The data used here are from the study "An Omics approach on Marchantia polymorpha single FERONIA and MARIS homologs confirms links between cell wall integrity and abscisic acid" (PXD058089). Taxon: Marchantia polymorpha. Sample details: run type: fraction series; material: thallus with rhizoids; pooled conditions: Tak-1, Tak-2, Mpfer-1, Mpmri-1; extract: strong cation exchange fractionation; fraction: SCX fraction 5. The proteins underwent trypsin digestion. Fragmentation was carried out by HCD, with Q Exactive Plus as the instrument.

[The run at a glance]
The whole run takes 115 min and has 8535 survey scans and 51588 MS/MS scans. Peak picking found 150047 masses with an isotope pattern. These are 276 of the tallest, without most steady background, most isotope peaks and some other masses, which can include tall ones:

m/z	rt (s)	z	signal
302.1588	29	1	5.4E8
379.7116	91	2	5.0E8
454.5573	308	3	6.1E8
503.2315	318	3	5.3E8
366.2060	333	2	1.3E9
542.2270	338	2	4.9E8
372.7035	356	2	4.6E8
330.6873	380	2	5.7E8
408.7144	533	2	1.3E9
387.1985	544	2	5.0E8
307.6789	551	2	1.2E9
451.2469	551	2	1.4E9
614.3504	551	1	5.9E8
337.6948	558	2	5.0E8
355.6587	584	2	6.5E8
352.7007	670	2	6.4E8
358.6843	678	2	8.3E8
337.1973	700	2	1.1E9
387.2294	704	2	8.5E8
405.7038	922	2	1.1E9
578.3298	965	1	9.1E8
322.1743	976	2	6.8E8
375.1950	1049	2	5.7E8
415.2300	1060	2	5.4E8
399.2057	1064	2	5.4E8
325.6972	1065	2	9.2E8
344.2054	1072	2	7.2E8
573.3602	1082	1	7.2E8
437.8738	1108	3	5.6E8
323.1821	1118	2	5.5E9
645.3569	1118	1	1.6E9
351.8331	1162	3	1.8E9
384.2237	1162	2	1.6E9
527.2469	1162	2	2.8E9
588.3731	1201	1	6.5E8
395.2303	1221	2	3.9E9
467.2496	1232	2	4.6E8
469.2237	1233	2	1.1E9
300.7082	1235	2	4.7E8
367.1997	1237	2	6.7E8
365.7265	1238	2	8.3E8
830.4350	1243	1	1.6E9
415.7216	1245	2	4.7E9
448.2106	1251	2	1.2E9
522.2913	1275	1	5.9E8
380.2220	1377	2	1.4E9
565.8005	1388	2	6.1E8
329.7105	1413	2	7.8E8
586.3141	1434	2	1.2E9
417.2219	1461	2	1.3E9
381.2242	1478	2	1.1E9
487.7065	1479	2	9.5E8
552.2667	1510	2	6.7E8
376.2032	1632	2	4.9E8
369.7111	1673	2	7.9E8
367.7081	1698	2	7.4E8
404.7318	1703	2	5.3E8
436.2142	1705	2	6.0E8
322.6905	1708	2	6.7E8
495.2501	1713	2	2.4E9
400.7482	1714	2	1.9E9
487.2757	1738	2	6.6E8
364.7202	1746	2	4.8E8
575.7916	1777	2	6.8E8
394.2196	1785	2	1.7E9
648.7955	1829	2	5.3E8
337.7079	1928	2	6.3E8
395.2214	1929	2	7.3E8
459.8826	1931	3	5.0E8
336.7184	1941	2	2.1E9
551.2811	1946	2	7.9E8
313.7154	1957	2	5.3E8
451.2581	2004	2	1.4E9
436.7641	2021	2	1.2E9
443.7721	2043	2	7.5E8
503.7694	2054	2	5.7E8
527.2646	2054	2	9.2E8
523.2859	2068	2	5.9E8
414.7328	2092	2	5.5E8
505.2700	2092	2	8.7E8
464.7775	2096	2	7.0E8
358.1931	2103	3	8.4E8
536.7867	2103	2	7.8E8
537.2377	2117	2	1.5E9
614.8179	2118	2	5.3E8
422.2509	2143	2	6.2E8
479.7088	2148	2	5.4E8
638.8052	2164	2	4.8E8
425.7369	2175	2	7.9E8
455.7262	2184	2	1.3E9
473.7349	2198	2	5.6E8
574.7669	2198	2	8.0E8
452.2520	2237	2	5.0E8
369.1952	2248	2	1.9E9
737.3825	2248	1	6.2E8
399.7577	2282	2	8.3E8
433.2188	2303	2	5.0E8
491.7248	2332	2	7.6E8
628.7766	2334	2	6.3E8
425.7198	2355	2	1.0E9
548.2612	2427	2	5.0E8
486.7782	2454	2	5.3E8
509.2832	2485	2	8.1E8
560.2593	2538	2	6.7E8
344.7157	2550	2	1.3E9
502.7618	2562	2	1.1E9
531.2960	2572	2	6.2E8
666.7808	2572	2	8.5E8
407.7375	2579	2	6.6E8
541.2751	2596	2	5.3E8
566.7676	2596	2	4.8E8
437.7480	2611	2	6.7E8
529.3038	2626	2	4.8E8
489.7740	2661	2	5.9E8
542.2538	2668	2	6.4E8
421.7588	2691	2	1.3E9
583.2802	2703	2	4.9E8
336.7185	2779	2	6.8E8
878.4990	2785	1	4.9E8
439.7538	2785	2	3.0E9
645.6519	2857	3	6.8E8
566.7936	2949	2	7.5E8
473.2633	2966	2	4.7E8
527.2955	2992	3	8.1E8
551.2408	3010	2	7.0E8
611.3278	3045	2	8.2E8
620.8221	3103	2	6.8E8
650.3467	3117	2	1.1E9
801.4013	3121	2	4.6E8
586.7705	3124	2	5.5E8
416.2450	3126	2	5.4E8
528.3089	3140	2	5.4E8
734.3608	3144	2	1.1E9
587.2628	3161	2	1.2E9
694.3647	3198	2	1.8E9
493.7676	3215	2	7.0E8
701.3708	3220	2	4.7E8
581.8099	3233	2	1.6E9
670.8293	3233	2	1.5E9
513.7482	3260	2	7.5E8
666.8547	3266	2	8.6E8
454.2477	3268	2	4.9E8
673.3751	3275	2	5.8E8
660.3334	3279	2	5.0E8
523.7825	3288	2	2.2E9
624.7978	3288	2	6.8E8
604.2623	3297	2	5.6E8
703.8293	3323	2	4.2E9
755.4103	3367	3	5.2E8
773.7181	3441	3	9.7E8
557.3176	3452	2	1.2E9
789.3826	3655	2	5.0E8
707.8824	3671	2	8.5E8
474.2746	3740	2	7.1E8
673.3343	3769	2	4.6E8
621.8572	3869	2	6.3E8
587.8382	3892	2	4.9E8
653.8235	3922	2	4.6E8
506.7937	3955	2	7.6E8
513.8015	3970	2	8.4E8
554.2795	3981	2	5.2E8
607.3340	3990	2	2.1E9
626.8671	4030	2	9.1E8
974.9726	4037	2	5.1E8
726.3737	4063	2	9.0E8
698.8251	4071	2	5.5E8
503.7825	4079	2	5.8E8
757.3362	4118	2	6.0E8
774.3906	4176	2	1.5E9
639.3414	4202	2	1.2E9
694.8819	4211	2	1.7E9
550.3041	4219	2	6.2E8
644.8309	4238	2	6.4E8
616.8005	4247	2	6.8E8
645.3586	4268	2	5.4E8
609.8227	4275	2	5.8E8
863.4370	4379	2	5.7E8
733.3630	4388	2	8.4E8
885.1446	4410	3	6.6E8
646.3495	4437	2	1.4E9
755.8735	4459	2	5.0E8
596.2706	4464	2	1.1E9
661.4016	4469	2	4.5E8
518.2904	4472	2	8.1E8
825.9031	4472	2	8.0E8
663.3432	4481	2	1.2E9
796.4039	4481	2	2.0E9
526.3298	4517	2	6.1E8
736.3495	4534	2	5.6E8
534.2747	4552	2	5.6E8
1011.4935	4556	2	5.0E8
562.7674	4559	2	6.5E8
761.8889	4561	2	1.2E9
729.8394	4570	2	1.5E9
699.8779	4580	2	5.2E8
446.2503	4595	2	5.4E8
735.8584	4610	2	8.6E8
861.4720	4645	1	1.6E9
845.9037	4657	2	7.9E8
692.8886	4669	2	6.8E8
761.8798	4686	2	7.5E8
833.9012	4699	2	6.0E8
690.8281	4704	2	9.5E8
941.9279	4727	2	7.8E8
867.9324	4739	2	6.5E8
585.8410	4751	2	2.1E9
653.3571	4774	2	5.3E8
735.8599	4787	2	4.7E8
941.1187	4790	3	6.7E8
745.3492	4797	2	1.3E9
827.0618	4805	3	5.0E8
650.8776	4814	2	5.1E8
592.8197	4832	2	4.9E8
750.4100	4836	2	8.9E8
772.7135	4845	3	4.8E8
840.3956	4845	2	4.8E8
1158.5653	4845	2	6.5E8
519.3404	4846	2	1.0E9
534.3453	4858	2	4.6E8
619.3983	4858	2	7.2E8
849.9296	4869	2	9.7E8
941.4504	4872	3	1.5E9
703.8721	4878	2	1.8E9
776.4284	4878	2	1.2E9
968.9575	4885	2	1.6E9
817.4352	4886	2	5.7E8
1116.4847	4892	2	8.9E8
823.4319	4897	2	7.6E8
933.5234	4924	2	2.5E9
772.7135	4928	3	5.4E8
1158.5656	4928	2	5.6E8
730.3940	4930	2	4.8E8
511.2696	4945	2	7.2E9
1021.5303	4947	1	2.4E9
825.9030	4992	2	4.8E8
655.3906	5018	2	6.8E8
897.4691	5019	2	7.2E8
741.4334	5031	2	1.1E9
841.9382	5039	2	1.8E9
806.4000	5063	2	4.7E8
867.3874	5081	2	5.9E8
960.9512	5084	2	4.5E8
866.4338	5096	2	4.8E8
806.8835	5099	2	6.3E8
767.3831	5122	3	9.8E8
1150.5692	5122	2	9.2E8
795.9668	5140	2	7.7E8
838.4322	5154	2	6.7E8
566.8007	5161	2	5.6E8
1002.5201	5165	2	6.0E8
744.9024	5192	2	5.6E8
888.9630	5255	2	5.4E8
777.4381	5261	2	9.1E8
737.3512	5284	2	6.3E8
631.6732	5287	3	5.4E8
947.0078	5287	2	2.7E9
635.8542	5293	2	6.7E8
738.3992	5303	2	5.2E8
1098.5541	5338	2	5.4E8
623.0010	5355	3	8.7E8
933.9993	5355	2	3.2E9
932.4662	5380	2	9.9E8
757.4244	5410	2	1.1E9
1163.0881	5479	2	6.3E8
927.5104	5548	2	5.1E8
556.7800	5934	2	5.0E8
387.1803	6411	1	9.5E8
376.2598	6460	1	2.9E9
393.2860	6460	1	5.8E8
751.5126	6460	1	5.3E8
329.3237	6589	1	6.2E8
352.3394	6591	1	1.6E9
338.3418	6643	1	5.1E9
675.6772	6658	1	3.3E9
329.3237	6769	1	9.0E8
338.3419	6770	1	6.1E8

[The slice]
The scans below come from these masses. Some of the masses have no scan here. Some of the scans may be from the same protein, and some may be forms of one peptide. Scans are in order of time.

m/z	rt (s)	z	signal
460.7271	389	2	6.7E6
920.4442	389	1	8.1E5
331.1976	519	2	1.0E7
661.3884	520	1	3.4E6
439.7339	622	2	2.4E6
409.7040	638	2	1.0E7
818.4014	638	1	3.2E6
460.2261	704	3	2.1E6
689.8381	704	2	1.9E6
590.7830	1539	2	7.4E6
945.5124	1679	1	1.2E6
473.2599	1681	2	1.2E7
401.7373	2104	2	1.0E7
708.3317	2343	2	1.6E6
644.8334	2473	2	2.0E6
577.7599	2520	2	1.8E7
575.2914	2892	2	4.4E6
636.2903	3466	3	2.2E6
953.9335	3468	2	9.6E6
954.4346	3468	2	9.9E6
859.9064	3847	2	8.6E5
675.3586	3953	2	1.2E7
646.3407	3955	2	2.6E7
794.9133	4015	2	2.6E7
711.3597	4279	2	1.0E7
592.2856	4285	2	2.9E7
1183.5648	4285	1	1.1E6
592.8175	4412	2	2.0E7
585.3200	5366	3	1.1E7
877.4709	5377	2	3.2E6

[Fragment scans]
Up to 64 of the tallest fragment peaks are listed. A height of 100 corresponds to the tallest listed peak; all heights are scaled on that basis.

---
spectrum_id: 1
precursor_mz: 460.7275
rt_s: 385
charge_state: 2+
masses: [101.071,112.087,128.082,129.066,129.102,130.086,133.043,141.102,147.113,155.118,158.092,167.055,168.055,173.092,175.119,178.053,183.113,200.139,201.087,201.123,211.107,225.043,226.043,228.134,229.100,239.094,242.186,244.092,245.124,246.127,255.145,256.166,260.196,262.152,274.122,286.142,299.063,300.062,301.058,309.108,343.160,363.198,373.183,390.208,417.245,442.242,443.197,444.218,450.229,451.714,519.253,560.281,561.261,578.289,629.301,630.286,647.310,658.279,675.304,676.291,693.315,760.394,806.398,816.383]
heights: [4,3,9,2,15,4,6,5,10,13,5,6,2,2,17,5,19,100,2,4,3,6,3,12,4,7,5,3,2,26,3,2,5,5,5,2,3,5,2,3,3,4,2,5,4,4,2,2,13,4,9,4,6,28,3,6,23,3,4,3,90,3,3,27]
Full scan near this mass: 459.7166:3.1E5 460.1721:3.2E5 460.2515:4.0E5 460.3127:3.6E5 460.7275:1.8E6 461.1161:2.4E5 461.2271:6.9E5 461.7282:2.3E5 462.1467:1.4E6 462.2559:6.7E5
Peptide: NIDQSTSR, secure, 99%
From: 4-hydroxyphenylpyruvate dioxygenase (AXG93_1587s1030, A0A176WRF3)
Annotation: y_1 (175.119), y_2 (262.152), y_3 (363.198), y_4 (450.229), y_5 (578.289), y_6 (693.315), y_7 (806.398), b_2 (228.134), b_3 (343.160), y_1-17 (158.092), y_2-17 (245.124), y_5-18 (560.281), y_5-17 (561.261), y_6-18 (675.304), y_6-17 (676.291), b_2-17 (211.107), a_2 (200.139), int. DQ (244.092), immonium Q (101.071), immonium R-17 (112.087)

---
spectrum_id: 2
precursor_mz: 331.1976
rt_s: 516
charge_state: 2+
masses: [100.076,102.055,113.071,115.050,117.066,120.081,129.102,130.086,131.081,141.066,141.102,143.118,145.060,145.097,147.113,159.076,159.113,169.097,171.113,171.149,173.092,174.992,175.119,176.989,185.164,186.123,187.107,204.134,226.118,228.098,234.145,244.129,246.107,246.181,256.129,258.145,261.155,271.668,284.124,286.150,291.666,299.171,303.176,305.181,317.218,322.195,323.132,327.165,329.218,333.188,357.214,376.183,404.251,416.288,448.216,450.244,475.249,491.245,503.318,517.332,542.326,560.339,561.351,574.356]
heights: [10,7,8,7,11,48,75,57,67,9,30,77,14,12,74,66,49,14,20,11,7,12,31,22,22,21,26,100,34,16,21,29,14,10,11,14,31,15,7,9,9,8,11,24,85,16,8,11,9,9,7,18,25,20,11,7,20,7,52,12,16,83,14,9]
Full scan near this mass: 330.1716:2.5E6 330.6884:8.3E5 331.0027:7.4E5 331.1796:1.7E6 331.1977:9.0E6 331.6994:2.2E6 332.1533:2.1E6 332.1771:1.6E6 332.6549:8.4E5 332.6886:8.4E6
Peptide: TGSVIGK, probable, 95%
From: K Homology domain-containing protein (AXG93_3810s1160, A0A176VDJ8)
Annotation: y_1 (147.113), y_2 (204.134), y_3 (317.218), y_4 (416.288), y_5 (503.318), y_6 (560.339), b_2 (159.076), b_3 (246.107), y_1-18 (129.102), y_1-17 (130.086), y_2-18 (186.123), y_2-17 (187.107), y_6-18 (542.326), y_6-18(2+) (271.668), b_2-18 (141.066), b_3-18 (228.098), b_4-18 (327.165), a_2 (131.081), precursor-18(2+) (322.195), int. GS-28 (117.066), int. IG-28 (143.118), int. GS (145.060), int. IG (171.113), int. GSV-18 (226.118), int. GSV (244.129), int. GSVI (357.214)

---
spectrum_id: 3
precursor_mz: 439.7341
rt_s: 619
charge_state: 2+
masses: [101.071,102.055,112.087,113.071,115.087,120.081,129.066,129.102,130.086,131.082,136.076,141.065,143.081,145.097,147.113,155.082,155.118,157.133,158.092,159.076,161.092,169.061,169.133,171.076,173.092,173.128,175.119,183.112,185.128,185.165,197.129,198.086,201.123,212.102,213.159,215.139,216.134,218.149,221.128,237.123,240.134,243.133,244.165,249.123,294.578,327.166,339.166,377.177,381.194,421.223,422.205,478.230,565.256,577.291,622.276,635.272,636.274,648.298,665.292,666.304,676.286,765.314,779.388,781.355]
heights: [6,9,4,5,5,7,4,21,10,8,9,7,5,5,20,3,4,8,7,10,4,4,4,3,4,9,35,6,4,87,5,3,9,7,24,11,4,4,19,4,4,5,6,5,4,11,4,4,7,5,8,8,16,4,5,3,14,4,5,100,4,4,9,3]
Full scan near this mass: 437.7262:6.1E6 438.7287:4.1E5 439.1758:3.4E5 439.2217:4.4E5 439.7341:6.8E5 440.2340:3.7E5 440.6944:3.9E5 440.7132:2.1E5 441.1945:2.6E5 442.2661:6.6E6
Peptide: VITSTSDR, secure, 99%
From: Homeobox domain-containing protein (AXG93_1964s1070, A0A176VWY0)
Annotation: y_1 (175.119), y_3 (377.177), y_4 (478.230), y_5 (565.256), y_6 (666.304), y_7 (779.388), b_2 (213.159), y_1-17 (158.092), y_6-18 (648.298), y_7-18(2+) (381.194), a_2 (185.165), int. IT-18 (197.129), int. IT (215.139), immonium R-17 (112.087)

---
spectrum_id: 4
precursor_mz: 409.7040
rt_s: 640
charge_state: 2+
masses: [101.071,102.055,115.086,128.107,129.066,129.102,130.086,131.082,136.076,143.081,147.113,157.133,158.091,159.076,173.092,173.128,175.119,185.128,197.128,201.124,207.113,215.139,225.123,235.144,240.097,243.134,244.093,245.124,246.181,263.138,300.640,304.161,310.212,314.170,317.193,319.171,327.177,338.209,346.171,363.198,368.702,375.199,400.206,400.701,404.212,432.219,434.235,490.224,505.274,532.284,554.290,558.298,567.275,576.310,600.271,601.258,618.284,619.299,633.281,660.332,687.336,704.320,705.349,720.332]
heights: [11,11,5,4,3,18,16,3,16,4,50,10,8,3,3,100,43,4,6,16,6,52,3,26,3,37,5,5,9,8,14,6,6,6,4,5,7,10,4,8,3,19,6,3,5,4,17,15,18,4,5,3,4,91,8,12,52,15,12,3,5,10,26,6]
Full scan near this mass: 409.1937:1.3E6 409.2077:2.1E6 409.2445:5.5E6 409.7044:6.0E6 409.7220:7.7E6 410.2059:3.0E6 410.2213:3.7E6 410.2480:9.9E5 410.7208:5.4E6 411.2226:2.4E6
Peptide: SIQDAER, probable, 85%; something else, outside chance, 15%
From: Clp R domain-containing protein (AXG93_4368s1120, A0A176VZ33)
Annotation: y_1 (175.119), y_2 (304.161), y_3 (375.199), y_4 (490.224), y_5 (618.284), b_2 (201.124), y_1-17 (158.091), y_5-18 (600.271), y_5-17 (601.258), y_5-18(2+) (300.640), a_2 (173.128), precursor-18(2+) (400.701), immonium Q (101.071), immonium E (102.055)

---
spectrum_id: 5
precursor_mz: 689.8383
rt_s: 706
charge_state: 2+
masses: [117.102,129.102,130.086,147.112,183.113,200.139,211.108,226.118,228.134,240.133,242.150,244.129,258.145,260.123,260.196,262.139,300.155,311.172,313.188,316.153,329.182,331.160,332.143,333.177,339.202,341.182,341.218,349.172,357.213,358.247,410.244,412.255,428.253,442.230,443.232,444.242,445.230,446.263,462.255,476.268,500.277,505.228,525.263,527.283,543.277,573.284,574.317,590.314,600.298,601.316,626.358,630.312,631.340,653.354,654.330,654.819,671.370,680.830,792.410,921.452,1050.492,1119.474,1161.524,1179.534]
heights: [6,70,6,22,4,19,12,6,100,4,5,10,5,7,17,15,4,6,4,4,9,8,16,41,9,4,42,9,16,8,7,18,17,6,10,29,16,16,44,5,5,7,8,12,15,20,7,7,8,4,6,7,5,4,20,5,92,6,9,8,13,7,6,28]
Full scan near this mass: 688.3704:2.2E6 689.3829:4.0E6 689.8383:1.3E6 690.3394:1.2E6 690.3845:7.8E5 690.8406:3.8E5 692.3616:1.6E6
Peptide: AKEEETSQTDLK, secure, 99%
From: Homeobox domain-containing protein (AXG93_1964s1070, A0A176VWY0)
Annotation: y_1 (147.112), y_2 (260.196), y_4 (476.268), y_7 (792.410), y_8 (921.452), y_9 (1050.492), y_10 (1179.534), b_2 (200.139), b_3 (329.182), b_10 (1119.474), y_1-18 (129.102), y_1-17 (130.086), y_3-18 (357.213), y_10-18 (1161.524), b_2-17 (183.113), b_3-18 (311.172), precursor-18(2+) (680.830)

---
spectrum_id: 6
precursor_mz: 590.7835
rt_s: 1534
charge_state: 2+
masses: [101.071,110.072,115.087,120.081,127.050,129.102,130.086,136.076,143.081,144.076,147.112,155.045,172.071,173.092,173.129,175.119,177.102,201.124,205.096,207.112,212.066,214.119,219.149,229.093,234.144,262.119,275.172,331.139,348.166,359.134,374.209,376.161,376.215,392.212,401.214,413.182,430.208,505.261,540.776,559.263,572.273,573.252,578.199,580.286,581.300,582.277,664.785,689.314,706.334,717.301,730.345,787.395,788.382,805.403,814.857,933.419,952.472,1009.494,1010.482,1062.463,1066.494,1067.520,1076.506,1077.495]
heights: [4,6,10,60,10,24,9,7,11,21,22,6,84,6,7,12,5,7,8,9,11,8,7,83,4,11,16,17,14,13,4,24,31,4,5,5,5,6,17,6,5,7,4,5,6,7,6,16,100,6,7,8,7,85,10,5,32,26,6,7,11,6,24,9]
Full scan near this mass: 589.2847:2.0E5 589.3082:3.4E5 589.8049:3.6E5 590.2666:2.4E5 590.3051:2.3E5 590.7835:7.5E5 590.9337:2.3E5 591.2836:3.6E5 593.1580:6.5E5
Peptide: NGGFVNSETGAK, secure, 99%
From: Clp R domain-containing protein (AXG93_4368s1120, A0A176VZ33)
Annotation: y_1 (147.112), y_3 (275.172), y_4 (376.215), y_5 (505.261), y_7 (706.334), y_8 (805.403), y_9 (952.472), y_10 (1009.494), b_2 (172.071), b_3 (229.093), b_4 (376.161), y_1-18 (129.102), y_1-17 (130.086), y_2-17 (201.124), y_7-17 (689.314), y_8-18 (787.395), y_8-17 (788.382), b_2-17 (155.045), b_3-17 (212.066), b_4-17 (359.134), a_2 (144.076), a_4 (348.166), int. GF-28 (177.102), int. GF (205.096), int. GGF (262.119), immonium F (120.081)
Probable second peptide in the scan: AAAASAHEEGDDTEQLR, 3+, precursor 590.93. Ions: b_2 (143.081), y_1 (175.119), b_3 (214.119), b_7 (580.286), y_8 (933.419), y_9 (1062.463)

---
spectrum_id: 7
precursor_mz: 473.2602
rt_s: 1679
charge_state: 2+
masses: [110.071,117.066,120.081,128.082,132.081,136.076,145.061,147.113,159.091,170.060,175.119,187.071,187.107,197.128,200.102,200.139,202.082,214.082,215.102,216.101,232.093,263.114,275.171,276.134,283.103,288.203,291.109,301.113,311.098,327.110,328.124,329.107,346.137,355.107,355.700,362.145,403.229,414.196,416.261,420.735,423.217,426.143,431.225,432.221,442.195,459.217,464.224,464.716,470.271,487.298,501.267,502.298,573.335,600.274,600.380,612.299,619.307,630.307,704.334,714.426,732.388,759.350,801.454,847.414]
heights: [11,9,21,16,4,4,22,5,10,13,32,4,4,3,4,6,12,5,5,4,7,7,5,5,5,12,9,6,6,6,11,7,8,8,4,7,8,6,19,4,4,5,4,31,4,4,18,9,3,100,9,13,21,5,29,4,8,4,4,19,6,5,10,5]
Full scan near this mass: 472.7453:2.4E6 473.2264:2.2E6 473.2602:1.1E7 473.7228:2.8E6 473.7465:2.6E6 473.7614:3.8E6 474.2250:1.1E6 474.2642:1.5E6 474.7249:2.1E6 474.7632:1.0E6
Peptide: SGSNIAQIR, secure, 99%
From: K Homology domain-containing protein (AXG93_3810s1160, A0A176VDJ8)
Annotation: y_1 (175.119), y_2 (288.203), y_3 (416.261), y_4 (487.298), y_5 (600.380), y_6 (714.426), y_7 (801.454), b_2 (145.061), b_3 (232.093), b_4 (346.137), b_5 (459.217), y_4-17 (470.271), y_8-18(2+) (420.735), b_3-18 (214.082), b_4-18 (328.124), b_4-17 (329.107), b_5-17 (442.195), a_2 (117.066), a_5 (431.225), int. AQ (200.102), int. SN (202.082)
Probable second peptide in the scan: WEEPEGAK, 2+, precursor 473.22. Ions: y_1 (147.113), y_3 (275.171), y_5 (501.267), y_6 (630.307), y_7 (759.350)

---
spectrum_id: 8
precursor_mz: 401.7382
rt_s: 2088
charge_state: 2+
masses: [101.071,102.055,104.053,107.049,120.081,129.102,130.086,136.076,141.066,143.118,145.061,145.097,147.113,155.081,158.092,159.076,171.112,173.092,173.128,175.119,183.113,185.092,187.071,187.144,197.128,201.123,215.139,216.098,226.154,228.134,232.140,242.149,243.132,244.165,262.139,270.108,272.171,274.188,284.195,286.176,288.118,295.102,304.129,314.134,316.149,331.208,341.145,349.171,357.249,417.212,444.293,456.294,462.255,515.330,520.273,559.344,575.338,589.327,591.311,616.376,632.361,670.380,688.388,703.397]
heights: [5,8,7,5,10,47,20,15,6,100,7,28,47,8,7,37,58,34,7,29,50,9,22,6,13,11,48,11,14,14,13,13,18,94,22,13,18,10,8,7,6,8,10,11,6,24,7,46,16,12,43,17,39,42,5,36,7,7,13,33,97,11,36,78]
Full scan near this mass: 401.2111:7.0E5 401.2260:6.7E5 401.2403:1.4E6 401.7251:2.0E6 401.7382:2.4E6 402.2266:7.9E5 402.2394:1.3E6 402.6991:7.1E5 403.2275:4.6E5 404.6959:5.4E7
Peptide: VAGILSDK, secure, 99%
From: 4-hydroxyphenylpyruvate dioxygenase (AXG93_1587s1030, A0A176WRF3)
Annotation: y_1 (147.113), y_2 (262.139), y_3 (349.171), y_4 (462.255), y_5 (575.338), y_6 (632.361), y_7 (703.397), b_2 (171.112), b_3 (228.134), y_1-18 (129.102), y_1-17 (130.086), a_2 (143.118), int. AGI (242.149), int. GIL (284.195), int. LSD (316.149)

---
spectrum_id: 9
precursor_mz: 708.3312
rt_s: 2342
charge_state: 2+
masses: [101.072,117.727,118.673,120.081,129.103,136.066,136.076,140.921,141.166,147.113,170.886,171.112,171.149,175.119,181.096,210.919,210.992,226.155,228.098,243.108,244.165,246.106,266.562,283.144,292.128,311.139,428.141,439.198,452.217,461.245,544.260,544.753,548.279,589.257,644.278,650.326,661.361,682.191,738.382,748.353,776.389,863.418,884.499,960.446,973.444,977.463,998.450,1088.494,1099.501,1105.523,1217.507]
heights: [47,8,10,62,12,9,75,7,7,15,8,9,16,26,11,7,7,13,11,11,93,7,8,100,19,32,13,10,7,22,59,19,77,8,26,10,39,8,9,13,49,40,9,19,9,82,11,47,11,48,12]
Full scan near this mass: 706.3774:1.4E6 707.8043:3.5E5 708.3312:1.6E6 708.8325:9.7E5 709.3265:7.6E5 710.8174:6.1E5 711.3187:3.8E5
Peptide: FYQNSDISSQAR, secure, 99%
From: Homeobox domain-containing protein (AXG93_1964s1070, A0A176VWY0)
Annotation: y_1 (175.119), y_4 (461.245), y_5 (548.279), y_6 (661.361), y_7 (776.389), y_8 (863.418), y_9 (977.463), y_10 (1105.523), b_2 (311.139), b_3 (439.198), y_9-17 (960.446), y_10-17 (1088.494), y_10-18(2+) (544.260), y_10-17(2+) (544.753), a_2 (283.144), int. QN (243.108), int. YQ (292.128), immonium Q (101.072), immonium F (120.081), immonium Y (136.076)

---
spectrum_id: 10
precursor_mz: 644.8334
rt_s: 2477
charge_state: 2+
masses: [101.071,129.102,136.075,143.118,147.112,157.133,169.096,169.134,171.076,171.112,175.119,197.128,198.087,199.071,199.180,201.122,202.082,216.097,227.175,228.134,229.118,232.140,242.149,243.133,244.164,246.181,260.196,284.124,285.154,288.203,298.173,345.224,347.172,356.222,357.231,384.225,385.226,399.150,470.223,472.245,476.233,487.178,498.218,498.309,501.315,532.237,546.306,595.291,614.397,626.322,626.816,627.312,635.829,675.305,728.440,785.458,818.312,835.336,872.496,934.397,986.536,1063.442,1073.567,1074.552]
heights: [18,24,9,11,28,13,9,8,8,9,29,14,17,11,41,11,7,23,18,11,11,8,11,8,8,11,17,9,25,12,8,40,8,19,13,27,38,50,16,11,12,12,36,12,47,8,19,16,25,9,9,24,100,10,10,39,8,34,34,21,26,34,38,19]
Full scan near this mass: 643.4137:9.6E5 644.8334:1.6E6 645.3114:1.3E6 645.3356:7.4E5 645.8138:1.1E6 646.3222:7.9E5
Peptide: QSSNSGNLGVGLR, probable, 90%; QSSNSGNIGVGLR, outside chance, 5%
These differ only by I and L, which have the same mass.
From: Homeobox domain-containing protein (AXG93_1964s1070, A0A176VWY0)
Annotation under the best match: y_1 (175.119), y_2 (288.203), y_3 (345.224), y_5 (501.315), y_6 (614.397), y_7 (728.440), y_8 (785.458), y_9 (872.496), y_10 (986.536), y_11 (1073.567), b_2 (216.097), b_2-18 (198.087), b_2-17 (199.071), b_5-17 (487.178), a_1 (101.071), precursor-18(2+) (635.829), int. GNL (285.154), int. NLGV (384.225)
Probable second peptide in the scan: LLEVC(+57.02)NEEQR, 2+, precursor 645.31. Ions: b_2 (227.175), y_5 (675.305), y_6 (835.336), y_7 (934.397), y_8 (1063.442)

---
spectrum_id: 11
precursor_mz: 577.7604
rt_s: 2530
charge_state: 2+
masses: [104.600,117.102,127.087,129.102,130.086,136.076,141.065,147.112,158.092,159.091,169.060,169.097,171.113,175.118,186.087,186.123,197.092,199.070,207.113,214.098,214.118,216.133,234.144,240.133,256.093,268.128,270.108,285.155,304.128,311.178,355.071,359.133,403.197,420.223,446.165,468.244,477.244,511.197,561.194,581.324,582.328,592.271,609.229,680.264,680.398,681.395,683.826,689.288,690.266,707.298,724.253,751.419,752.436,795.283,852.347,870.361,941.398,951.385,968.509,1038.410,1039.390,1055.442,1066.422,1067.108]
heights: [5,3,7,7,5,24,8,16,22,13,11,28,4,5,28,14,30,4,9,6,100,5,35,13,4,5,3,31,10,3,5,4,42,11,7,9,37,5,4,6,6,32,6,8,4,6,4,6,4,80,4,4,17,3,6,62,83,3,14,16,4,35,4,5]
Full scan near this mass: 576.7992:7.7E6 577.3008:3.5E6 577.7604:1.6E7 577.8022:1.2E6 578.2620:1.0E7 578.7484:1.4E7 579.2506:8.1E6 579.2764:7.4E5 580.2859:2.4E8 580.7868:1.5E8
Peptide: VNAYDDGWSK, secure, 99%
From: DUF1118 domain-containing protein (AXG93_2528s1640, A0A176WNR3)
Annotation: y_1 (147.112), y_2 (234.144), y_3 (420.223), y_4 (477.244), y_5 (592.271), y_6 (707.298), y_7 (870.361), y_8 (941.398), y_9 (1055.442), b_2 (214.118), b_3 (285.155), y_1-18 (129.102), y_1-17 (130.086), y_2-18 (216.133), y_3-17 (403.197), y_6-18 (689.288), y_6-17 (690.266), y_7-18 (852.347), y_9-17 (1038.410), b_2-17 (197.092), b_3-17 (268.128), a_2 (186.123), int. NA-28 (158.092), int. NA (186.087), int. DGW (359.133), int. DGWS (446.165), immonium Y (136.076), immonium W (159.091)

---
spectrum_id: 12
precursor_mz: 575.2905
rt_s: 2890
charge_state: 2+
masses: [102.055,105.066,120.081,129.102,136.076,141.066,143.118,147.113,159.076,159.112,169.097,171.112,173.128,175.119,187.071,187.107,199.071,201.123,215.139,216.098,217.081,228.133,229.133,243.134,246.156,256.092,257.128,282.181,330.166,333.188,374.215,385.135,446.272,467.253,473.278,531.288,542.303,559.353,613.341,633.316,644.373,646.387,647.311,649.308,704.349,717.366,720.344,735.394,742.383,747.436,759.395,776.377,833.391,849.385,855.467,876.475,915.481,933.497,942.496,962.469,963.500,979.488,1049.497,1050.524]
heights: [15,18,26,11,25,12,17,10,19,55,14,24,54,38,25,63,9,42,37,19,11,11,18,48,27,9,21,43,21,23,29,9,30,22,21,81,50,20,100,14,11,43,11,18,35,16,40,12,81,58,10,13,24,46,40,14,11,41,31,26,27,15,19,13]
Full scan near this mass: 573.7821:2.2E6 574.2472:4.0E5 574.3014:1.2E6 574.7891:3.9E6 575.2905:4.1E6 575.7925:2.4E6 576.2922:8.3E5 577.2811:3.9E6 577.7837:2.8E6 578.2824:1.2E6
Peptide: ADSETSLLSAR, secure, 99%
From: Homeobox domain-containing protein (AXG93_1964s1070, A0A176VWY0)
Annotation: y_1 (175.119), y_2 (246.156), y_3 (333.188), y_4 (446.272), y_5 (559.353), y_6 (646.387), y_7 (747.436), y_8 (876.475), b_2 (187.071), b_3-18 (256.092), b_4-18 (385.135), a_2 (159.076), immonium E (102.055)

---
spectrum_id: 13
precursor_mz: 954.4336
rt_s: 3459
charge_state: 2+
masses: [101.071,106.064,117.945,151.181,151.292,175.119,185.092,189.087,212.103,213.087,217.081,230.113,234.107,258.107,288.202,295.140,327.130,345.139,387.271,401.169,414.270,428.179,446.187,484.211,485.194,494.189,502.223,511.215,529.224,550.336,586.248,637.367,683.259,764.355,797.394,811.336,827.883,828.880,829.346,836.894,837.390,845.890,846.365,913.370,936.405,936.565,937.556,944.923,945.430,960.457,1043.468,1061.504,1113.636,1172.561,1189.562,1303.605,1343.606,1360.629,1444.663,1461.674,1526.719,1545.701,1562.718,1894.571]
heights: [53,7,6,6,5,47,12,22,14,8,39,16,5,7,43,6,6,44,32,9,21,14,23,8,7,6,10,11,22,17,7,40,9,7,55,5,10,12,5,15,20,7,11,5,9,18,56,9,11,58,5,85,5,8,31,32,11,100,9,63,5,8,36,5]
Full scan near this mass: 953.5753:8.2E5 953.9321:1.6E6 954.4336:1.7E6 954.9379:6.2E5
Peptide: SEQTTGNQTYC(+57.02)SYVIR isolated at M+1, secure, 99%
From: 4-hydroxyphenylpyruvate dioxygenase (AXG93_1587s1030, A0A176WRF3)
Annotation: y_1 (175.119), y_2 (288.202), y_3 (387.271), y_4 (550.336), y_5 (637.367), y_6 (797.394), y_7 (960.457), y_8 (1061.504), y_9 (1189.562), y_10 (1303.605), y_11 (1360.629), y_12 (1461.674), y_13 (1562.718), y_14(2+) (845.890), b_2 (217.081), b_3 (345.139), b_4 (446.187), y_11-17 (1343.606), y_13-17 (1545.701), y_14-18(2+) (836.894), b_3-18 (327.130), b_4-18 (428.179), b_5-18 (529.224), b_6-18 (586.248), a_2 (189.087), precursor-18(2+) (944.923), int. QT-18 (212.103), int. QT (230.113), int. EQ (258.107), immonium Q (101.071), y_14-18(2+)+i (837.390), precursor-18(2+)+i (945.430)

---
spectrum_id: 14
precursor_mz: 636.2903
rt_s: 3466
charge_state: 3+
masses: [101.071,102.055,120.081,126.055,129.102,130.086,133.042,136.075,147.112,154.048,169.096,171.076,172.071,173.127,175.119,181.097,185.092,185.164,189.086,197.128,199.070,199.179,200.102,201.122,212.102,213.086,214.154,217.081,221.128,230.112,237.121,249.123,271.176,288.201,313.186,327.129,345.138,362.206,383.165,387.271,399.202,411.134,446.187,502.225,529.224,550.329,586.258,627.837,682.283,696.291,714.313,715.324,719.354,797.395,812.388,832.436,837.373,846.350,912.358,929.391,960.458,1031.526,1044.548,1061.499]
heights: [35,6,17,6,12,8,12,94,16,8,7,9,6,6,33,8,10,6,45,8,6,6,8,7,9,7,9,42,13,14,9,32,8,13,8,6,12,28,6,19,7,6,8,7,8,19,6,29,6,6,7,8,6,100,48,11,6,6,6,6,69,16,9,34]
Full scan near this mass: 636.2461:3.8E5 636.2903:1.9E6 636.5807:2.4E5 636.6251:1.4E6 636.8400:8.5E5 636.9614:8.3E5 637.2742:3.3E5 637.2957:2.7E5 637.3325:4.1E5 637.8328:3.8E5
Peptide: SEQTTGNQTYC(+57.02)SYVIR, secure, 99%
From: 4-hydroxyphenylpyruvate dioxygenase (AXG93_1587s1030, A0A176WRF3)
Annotation: y_1 (175.119), y_2 (288.201), y_3 (387.271), y_4 (550.329), y_6 (797.395), y_6(2+) (399.202), y_7 (960.458), y_8 (1061.499), b_2 (217.081), b_3 (345.138), b_4 (446.187), b_8 (846.350), y_2-17 (271.176), y_14-17(2+) (837.373), b_2-18 (199.070), b_3-18 (327.129), b_5-18 (529.224), b_9-18 (929.391), a_2 (189.086), int. GN (172.071), int. QT-18 (212.102), int. QT (230.112), int. YC(+57.02)S (411.134), immonium Q (101.071), immonium E (102.055), immonium C(cam) (133.042), immonium Y (136.075)

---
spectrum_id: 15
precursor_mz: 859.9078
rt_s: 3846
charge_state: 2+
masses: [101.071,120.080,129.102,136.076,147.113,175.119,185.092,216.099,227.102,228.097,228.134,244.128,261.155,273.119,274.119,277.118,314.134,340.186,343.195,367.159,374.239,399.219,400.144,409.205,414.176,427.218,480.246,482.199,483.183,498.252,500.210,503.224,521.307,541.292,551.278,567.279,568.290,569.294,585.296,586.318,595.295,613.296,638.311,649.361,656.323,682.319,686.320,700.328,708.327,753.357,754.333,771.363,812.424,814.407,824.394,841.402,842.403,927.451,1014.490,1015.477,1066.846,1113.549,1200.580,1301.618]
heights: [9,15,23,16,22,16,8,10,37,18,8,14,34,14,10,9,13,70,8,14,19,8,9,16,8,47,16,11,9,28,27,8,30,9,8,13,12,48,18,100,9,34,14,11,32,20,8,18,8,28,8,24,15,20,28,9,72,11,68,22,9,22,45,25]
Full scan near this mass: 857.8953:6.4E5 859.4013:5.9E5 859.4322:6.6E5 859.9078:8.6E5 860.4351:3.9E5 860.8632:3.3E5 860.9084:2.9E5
Peptide: GSTGNTSVSDYQFLNK isolated at M+1, secure, 99%
From: Homeobox domain-containing protein (AXG93_1964s1070, A0A176VWY0)
Annotation: y_1 (147.113), y_2 (261.155), y_3 (374.239), y_4 (521.307), y_5 (649.361), y_6 (812.424), y_7 (927.451), y_8 (1014.490), y_9 (1113.549), y_10 (1200.580), y_11 (1301.618), y_12(2+) (708.327), y_1-18 (129.102), y_2-17 (244.128), b_3-18 (228.097), b_5-17 (400.144), b_6-18 (500.210), b_8-18 (686.320), int. TGN (273.119), immonium Q (101.071), immonium F (120.080), immonium Y (136.076)

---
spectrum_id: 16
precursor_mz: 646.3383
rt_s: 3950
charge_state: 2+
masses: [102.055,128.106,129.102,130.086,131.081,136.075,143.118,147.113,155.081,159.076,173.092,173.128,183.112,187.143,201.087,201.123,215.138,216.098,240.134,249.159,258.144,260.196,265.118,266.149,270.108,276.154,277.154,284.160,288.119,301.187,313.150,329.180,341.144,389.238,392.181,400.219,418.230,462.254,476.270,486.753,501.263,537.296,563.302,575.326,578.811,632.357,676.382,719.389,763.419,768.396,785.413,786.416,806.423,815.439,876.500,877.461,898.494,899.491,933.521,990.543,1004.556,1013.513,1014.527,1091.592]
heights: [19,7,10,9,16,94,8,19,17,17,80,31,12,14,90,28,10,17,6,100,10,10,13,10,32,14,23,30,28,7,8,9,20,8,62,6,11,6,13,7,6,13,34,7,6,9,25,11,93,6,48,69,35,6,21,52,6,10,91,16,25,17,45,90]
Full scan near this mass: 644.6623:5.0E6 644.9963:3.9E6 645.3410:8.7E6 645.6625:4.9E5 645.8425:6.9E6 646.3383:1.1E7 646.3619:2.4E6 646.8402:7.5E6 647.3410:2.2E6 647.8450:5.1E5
Peptide: AESAGLSLSSIEK, secure, 99%
From: DUF1118 domain-containing protein (AXG93_2528s1640, A0A176WNR3)
Annotation: y_1 (147.113), y_2 (276.154), y_3 (389.238), y_4 (476.270), y_5 (563.302), y_6 (676.382), y_7 (763.419), y_8 (876.500), y_9 (933.521), y_10 (1004.556), y_11 (1091.592), b_2 (201.087), b_3 (288.119), y_1-18 (129.102), y_1-17 (130.086), y_2-18 (258.144), y_11-18(2+) (537.296), b_3-18 (270.108), b_4-18 (341.144), a_2 (173.092), int. SA-28 (131.081), int. SA (159.076), int. SAG (216.098), int. SAGL (329.180), immonium E (102.055)
Probable second peptide in the scan: VTTLASSGLSDLK, 2+, precursor 646.36. Ions: b_2 (201.123), y_2 (260.196), y_4 (462.254), y_6 (632.357), y_7 (719.389), y_8 (806.423), y_9 (877.461), y_10 (990.543)

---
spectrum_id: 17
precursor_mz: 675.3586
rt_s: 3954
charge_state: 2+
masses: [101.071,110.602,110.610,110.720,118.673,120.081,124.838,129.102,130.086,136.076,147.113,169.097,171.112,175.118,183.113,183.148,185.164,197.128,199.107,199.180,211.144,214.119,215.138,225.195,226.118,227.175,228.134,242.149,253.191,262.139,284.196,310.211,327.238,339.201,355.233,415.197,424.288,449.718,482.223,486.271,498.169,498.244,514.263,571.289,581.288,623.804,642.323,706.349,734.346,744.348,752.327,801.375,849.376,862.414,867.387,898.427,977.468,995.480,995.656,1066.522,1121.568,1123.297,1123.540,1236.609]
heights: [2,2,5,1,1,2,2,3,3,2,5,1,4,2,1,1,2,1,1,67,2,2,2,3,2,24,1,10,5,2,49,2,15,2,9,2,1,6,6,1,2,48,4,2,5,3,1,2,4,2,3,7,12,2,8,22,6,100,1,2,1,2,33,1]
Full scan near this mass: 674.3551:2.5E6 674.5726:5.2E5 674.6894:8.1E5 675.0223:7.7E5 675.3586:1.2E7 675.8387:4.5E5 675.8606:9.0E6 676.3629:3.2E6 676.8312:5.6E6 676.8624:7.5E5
Peptide: LIGAPPGYVGYDK, secure, 99%
From: Clp R domain-containing protein (AXG93_4368s1120, A0A176VZ33)
Annotation: y_1 (147.113), y_2 (262.139), y_4 (482.223), y_5 (581.288), y_6 (744.348), y_7 (801.375), y_8 (898.427), y_8(2+) (449.718), y_9 (995.480), y_9(2+) (498.244), y_10 (1066.522), y_11 (1123.540), b_2 (227.175), b_3 (284.196), b_4 (355.233), y_1-18 (129.102), y_1-17 (130.086), y_9-18 (977.468), a_2 (199.180), a_4 (327.238), int. AP (169.097), int. IG (171.112), int. GAP (226.118), int. IGA (242.149), int. IGAP (339.201), int. PPGY (415.197), int. PPGYV (514.263), int. PPGYVG (571.289), immonium Y (136.076)

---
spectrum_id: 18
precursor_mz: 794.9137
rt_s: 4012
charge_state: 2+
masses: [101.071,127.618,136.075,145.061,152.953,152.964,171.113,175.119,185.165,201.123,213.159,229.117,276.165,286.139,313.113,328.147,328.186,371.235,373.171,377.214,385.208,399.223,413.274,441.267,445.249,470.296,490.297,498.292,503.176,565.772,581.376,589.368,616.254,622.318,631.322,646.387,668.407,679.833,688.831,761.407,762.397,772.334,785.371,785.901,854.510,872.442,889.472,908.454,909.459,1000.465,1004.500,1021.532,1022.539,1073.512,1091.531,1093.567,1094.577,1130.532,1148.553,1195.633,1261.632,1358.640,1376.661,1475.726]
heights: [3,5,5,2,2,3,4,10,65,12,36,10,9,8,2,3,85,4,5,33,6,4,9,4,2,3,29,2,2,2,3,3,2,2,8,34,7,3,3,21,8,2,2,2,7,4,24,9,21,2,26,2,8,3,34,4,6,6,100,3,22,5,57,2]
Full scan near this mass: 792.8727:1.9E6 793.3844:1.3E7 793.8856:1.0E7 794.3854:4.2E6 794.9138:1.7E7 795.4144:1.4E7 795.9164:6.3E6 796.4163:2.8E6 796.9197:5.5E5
Peptide: IVDLGSDQDGVITTR, secure, 99%
From: K Homology domain-containing protein (AXG93_3810s1160, A0A176VDJ8)
Annotation: y_1 (175.119), y_2 (276.165), y_3 (377.214), y_4 (490.297), y_5 (589.368), y_6 (646.387), y_7 (761.407), y_8 (889.472), y_9 (1004.500), y_10 (1091.531), y_11 (1148.553), y_12 (1261.632), y_12(2+) (631.322), y_13 (1376.661), y_13(2+) (688.831), y_14 (1475.726), b_2 (213.159), b_3 (328.186), b_4 (441.267), b_5 (498.292), b_10 (1000.465), y_8-17 (872.442), y_10-18 (1073.512), y_11-18 (1130.532), y_11-18(2+) (565.772), y_12-18(2+) (622.318), y_13-18 (1358.640), y_13-18(2+) (679.833), a_2 (185.165), a_4 (413.274), a_5 (470.296), precursor-18(2+) (785.901), int. GS (145.061), int. LG (171.113), int. DL-28 (201.123), int. DL (229.117), int. DLG (286.139), int. DLGS (373.171), int. VDLG (385.208), immonium Q (101.071)

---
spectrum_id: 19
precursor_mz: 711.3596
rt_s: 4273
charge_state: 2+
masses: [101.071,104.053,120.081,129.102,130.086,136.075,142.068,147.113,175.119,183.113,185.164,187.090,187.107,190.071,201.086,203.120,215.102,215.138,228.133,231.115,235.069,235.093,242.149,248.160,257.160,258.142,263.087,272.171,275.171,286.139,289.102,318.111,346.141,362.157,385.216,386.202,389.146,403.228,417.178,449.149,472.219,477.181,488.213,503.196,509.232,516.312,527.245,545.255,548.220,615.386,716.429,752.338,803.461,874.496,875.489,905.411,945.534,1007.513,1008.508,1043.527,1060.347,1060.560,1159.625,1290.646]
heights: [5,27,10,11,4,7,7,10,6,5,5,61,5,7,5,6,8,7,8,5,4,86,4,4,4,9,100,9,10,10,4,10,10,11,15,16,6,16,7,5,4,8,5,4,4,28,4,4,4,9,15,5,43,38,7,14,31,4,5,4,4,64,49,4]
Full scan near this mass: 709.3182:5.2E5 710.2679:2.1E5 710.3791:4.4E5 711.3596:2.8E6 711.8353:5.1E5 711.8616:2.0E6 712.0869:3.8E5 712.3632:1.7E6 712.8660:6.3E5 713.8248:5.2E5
Peptide: MMVDAASTVLQQK, secure, 99%
From: Glutamine amidotransferase domain-containing protein (Mp_1g04490, A0AAF6ALG9)
Annotation: y_1 (147.113), y_2 (275.171), y_3 (403.228), y_4 (516.312), y_5 (615.386), y_6 (716.429), y_7 (803.461), y_8 (874.496), y_9 (945.534), y_10 (1060.560), y_11 (1159.625), b_2 (263.087), b_3 (362.157), b_4 (477.181), b_5 (548.220), y_1-18 (129.102), y_1-17 (130.086), y_2-18 (257.160), y_2-17 (258.142), y_3-18 (385.216), y_3-17 (386.202), y_10-17 (1043.527), a_2 (235.093), int. VD-28 (187.107), int. MV-28 (203.120), int. VD (215.102), int. MV (231.115), int. LQ (242.149), int. VDA (286.139), int. MVD (346.141), int. MVDA (417.178), immonium Q (101.071), immonium M (104.053)

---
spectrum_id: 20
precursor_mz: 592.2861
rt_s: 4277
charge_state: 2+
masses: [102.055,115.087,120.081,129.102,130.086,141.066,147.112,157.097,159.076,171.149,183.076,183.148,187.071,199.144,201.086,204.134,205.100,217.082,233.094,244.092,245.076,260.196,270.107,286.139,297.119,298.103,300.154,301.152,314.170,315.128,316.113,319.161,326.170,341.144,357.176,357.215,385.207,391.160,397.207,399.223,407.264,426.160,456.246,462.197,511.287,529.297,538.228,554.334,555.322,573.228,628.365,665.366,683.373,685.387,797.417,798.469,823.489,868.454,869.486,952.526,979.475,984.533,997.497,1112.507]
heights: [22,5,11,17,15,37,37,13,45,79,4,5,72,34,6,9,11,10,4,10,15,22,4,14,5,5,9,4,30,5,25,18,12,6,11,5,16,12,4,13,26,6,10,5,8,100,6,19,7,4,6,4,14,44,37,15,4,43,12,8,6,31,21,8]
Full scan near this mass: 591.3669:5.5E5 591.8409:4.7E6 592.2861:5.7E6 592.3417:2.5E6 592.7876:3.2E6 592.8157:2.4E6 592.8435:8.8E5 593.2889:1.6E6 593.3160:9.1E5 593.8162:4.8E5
Peptide: ADEANEFFLK, secure, 99%
From: 4-hydroxyphenylpyruvate dioxygenase (AXG93_1587s1030, A0A176WRF3)
Annotation: y_1 (147.112), y_2 (260.196), y_3 (407.264), y_4 (554.334), y_5 (683.373), y_6 (797.417), y_7 (868.454), y_8 (997.497), b_2 (187.071), b_3 (316.113), y_1-18 (129.102), y_1-17 (130.086), y_5-18 (665.366), b_3-18 (298.103), a_2 (159.076), int. EAN-18 (297.119), int. EAN (315.128), int. NEF (391.160), int. ANEF (462.197), int. NEFF (538.228), immonium E (102.055), immonium F (120.081)
Probable second peptide in the scan: VVDALGVPIDGK, 2+, precursor 591.84. Ions: b_2 (199.144), y_2 (204.134), b_3 (314.170), y_3 (319.161), b_4 (385.207), y_5 (529.297), y_6 (628.365), y_7 (685.387), y_8 (798.469), y_10 (984.533)

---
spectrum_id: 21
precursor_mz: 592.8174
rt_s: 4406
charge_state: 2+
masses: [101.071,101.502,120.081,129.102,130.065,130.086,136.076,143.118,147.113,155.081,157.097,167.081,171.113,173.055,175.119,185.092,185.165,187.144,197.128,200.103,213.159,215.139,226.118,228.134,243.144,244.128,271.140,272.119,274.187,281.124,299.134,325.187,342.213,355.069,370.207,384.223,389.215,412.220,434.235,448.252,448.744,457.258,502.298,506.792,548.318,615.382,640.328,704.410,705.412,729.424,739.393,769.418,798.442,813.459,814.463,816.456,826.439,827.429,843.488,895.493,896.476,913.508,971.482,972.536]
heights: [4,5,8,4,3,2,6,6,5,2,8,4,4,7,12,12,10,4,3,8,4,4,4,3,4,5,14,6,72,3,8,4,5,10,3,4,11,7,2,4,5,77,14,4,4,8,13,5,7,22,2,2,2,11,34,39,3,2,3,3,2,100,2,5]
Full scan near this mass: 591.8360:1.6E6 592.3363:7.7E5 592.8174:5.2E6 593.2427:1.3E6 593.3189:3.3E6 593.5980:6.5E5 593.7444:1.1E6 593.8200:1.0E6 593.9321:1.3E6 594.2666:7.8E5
Peptide: GDVPSNLLDVR, secure, 99%
From: Clp R domain-containing protein (AXG93_4368s1120, A0A176VZ33)
Annotation: y_1 (175.119), y_2 (274.187), y_3 (389.215), y_4 (502.298), y_5 (615.382), y_6 (729.424), y_7 (816.456), y_8 (913.508), y_8(2+) (457.258), y_9(2+) (506.792), b_2 (173.055), y_7-18 (798.442), y_8-18 (895.493), y_8-17 (896.476), y_8-18(2+) (448.252), y_8-17(2+) (448.744), a_3 (244.128), int. PS-28 (157.097), int. PS-18 (167.081), int. PS (185.092), int. VP (197.128), int. NL (228.134), int. PSN-18 (281.124), int. PSN (299.134), int. PSNL (412.220), int. PSNLLD (640.328)

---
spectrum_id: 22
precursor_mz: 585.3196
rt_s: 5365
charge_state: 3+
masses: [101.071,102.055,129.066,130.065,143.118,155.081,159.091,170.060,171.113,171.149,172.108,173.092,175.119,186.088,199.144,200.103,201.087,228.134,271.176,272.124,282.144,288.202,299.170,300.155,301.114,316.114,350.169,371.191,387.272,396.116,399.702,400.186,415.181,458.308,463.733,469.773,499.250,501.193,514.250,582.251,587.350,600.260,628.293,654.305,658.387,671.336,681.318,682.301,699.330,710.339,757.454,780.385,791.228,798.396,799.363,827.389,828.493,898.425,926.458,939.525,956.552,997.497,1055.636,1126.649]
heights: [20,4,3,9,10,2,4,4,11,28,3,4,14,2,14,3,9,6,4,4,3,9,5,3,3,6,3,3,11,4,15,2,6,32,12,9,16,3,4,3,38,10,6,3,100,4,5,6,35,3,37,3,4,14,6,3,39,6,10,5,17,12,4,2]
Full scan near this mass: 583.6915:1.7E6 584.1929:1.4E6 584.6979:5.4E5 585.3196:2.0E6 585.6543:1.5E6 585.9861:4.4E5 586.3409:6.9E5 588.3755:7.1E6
Peptide: VVGQDEAVQAVAEAVLR, secure, 99%
From: Clp R domain-containing protein (AXG93_4368s1120, A0A176VZ33)
Annotation: y_1 (175.119), y_2 (288.202), y_3 (387.272), y_4 (458.308), y_5 (587.350), y_6 (658.387), y_7 (757.454), y_8 (828.493), y_9 (956.552), y_11 (1126.649), b_2 (199.144), b_5 (499.250), b_6 (628.293), b_7 (699.330), b_8 (798.396), b_9 (926.458), b_10 (997.497), y_2-17 (271.176), y_9-17 (939.525), y_9-18(2+) (469.773), b_7-18 (681.318), b_7-17 (682.301), b_8-18 (780.385), a_2 (171.149), a_7 (671.336), int. AV-28 (143.118), int. AV (171.113), int. QA-28 (172.108), int. EA-28 (173.092), int. GQ (186.088), int. QA (200.103), int. EA (201.087), int. VQ (228.134), int. AEA (272.124), int. EAV-18 (282.144), int. AVQ (299.170), int. EAV (300.155), int. GQD (301.114), int. DEA (316.114), int. AVAE (371.191), int. DEAV (415.181), immonium Q (101.071), immonium E (102.055)

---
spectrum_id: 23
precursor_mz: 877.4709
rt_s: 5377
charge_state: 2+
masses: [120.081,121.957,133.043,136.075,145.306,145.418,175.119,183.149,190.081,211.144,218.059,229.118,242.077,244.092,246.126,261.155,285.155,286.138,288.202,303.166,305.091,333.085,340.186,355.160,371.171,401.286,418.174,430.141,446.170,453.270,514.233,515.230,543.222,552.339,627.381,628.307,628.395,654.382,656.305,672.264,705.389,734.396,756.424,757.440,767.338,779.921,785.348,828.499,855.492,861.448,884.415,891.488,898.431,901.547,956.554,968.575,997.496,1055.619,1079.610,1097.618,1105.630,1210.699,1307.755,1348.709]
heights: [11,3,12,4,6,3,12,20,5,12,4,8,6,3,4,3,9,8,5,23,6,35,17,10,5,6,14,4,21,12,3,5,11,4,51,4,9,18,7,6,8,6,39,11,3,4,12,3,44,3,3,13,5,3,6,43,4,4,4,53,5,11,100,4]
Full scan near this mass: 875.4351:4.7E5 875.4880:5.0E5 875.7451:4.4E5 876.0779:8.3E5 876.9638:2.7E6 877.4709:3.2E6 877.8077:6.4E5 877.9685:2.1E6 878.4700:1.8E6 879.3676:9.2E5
Same neutral mass as scan 22, in a different charge state and at about the same time. The peaks in common include that scan's b_10, y_1, y_2, y_8 and y_9.
Peptide: VVGQDEAVQAVAEAVLR, probable, 90%
From: Clp R domain-containing protein (AXG93_4368s1120, A0A176VZ33)
Annotation: y_1 (175.119), y_2 (288.202), y_8 (828.499), y_9 (956.554), y_10 (1055.619), b_10 (997.496)

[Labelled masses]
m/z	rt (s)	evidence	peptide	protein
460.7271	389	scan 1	NIDQSTSR	4-hydroxyphenylpyruvate dioxygenase (A0A176WRF3)
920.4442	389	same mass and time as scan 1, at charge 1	NIDQSTSR	4-hydroxyphenylpyruvate dioxygenase (A0A176WRF3)
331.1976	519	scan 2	TGSVIGK	K Homology domain-containing protein (A0A176VDJ8)
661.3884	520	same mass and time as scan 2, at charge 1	TGSVIGK	K Homology domain-containing protein (A0A176VDJ8)
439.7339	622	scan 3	VITSTSDR	Homeobox domain-containing protein (A0A176VWY0)
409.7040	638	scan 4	SIQDAER	Clp R domain-containing protein (A0A176VZ33)
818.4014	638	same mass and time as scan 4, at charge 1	SIQDAER	Clp R domain-containing protein (A0A176VZ33)
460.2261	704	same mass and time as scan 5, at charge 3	AKEEETSQTDLK	Homeobox domain-containing protein (A0A176VWY0)
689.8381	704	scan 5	AKEEETSQTDLK	Homeobox domain-containing protein (A0A176VWY0)
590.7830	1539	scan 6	NGGFVNSETGAK	Clp R domain-containing protein (A0A176VZ33)
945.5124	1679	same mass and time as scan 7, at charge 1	SGSNIAQIR	K Homology domain-containing protein (A0A176VDJ8)
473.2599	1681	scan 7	SGSNIAQIR	K Homology domain-containing protein (A0A176VDJ8)
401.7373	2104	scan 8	VAGILSDK	4-hydroxyphenylpyruvate dioxygenase (A0A176WRF3)
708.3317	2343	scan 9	FYQNSDISSQAR	Homeobox domain-containing protein (A0A176VWY0)
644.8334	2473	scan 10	QSSNSGNLGVGLR	Homeobox domain-containing protein (A0A176VWY0)
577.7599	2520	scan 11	VNAYDDGWSK	DUF1118 domain-containing protein (A0A176WNR3)
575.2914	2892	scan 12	ADSETSLLSAR	Homeobox domain-containing protein (A0A176VWY0)
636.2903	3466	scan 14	SEQTTGNQTYC(+57.02)SYVIR	4-hydroxyphenylpyruvate dioxygenase (A0A176WRF3)
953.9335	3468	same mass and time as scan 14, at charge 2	SEQTTGNQTYC(+57.02)SYVIR	4-hydroxyphenylpyruvate dioxygenase (A0A176WRF3)
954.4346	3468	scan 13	SEQTTGNQTYC(+57.02)SYVIR isolated at M+1	4-hydroxyphenylpyruvate dioxygenase (A0A176WRF3)
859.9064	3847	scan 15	GSTGNTSVSDYQFLNK isolated at M+1	Homeobox domain-containing protein (A0A176VWY0)
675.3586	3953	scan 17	LIGAPPGYVGYDK	Clp R domain-containing protein (A0A176VZ33)
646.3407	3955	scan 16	AESAGLSLSSIEK	DUF1118 domain-containing protein (A0A176WNR3)
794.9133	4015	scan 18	IVDLGSDQDGVITTR	K Homology domain-containing protein (A0A176VDJ8)
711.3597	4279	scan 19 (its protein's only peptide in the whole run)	MMVDAASTVLQQK	Glutamine amidotransferase domain-containing protein (A0AAF6ALG9) (rests on one peptide)
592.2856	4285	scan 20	ADEANEFFLK	4-hydroxyphenylpyruvate dioxygenase (A0A176WRF3)
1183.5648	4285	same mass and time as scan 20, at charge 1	ADEANEFFLK	4-hydroxyphenylpyruvate dioxygenase (A0A176WRF3)
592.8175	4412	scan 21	GDVPSNLLDVR	Clp R domain-containing protein (A0A176VZ33)
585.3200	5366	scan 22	VVGQDEAVQAVAEAVLR	Clp R domain-containing protein (A0A176VZ33)
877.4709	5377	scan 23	VVGQDEAVQAVAEAVLR	Clp R domain-containing protein (A0A176VZ33)

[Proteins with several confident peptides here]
- Scans 1, 8, 13, 14 and 20: 4 peptides of 4-hydroxyphenylpyruvate dioxygenase (AXG93_1587s1030, A0A176WRF3). These scans cover residues 195-210, 225-232, 240-249 and 464-471 of its 558 residues.
- Scans 2, 7 and 18: 3 peptides of K Homology domain-containing protein (AXG93_3810s1160, A0A176VDJ8). These scans cover residues 62-68, 438-452 and 659-667 of its 762 residues.
- Scans 3, 5, 9, 10, 12 and 15: 6 peptides of Homeobox domain-containing protein (AXG93_1964s1070, A0A176VWY0). These scans cover residues 613-623, 938-949, 1012-1023, 1220-1235, 1331-1338 and 1721-1733 of its 2085 residues.
- Scans 4, 6, 17, 21, 22 and 23: 5 peptides of Clp R domain-containing protein (AXG93_4368s1120, A0A176VZ33). These scans cover residues 227-237, 486-492, 570-586, 646-658 and 863-874 of its 913 residues.
- Scans 11 and 16: 2 peptides of DUF1118 domain-containing protein (AXG93_2528s1640, A0A176WNR3). These scans cover residues 122-131 and 172-184 of its 267 residues.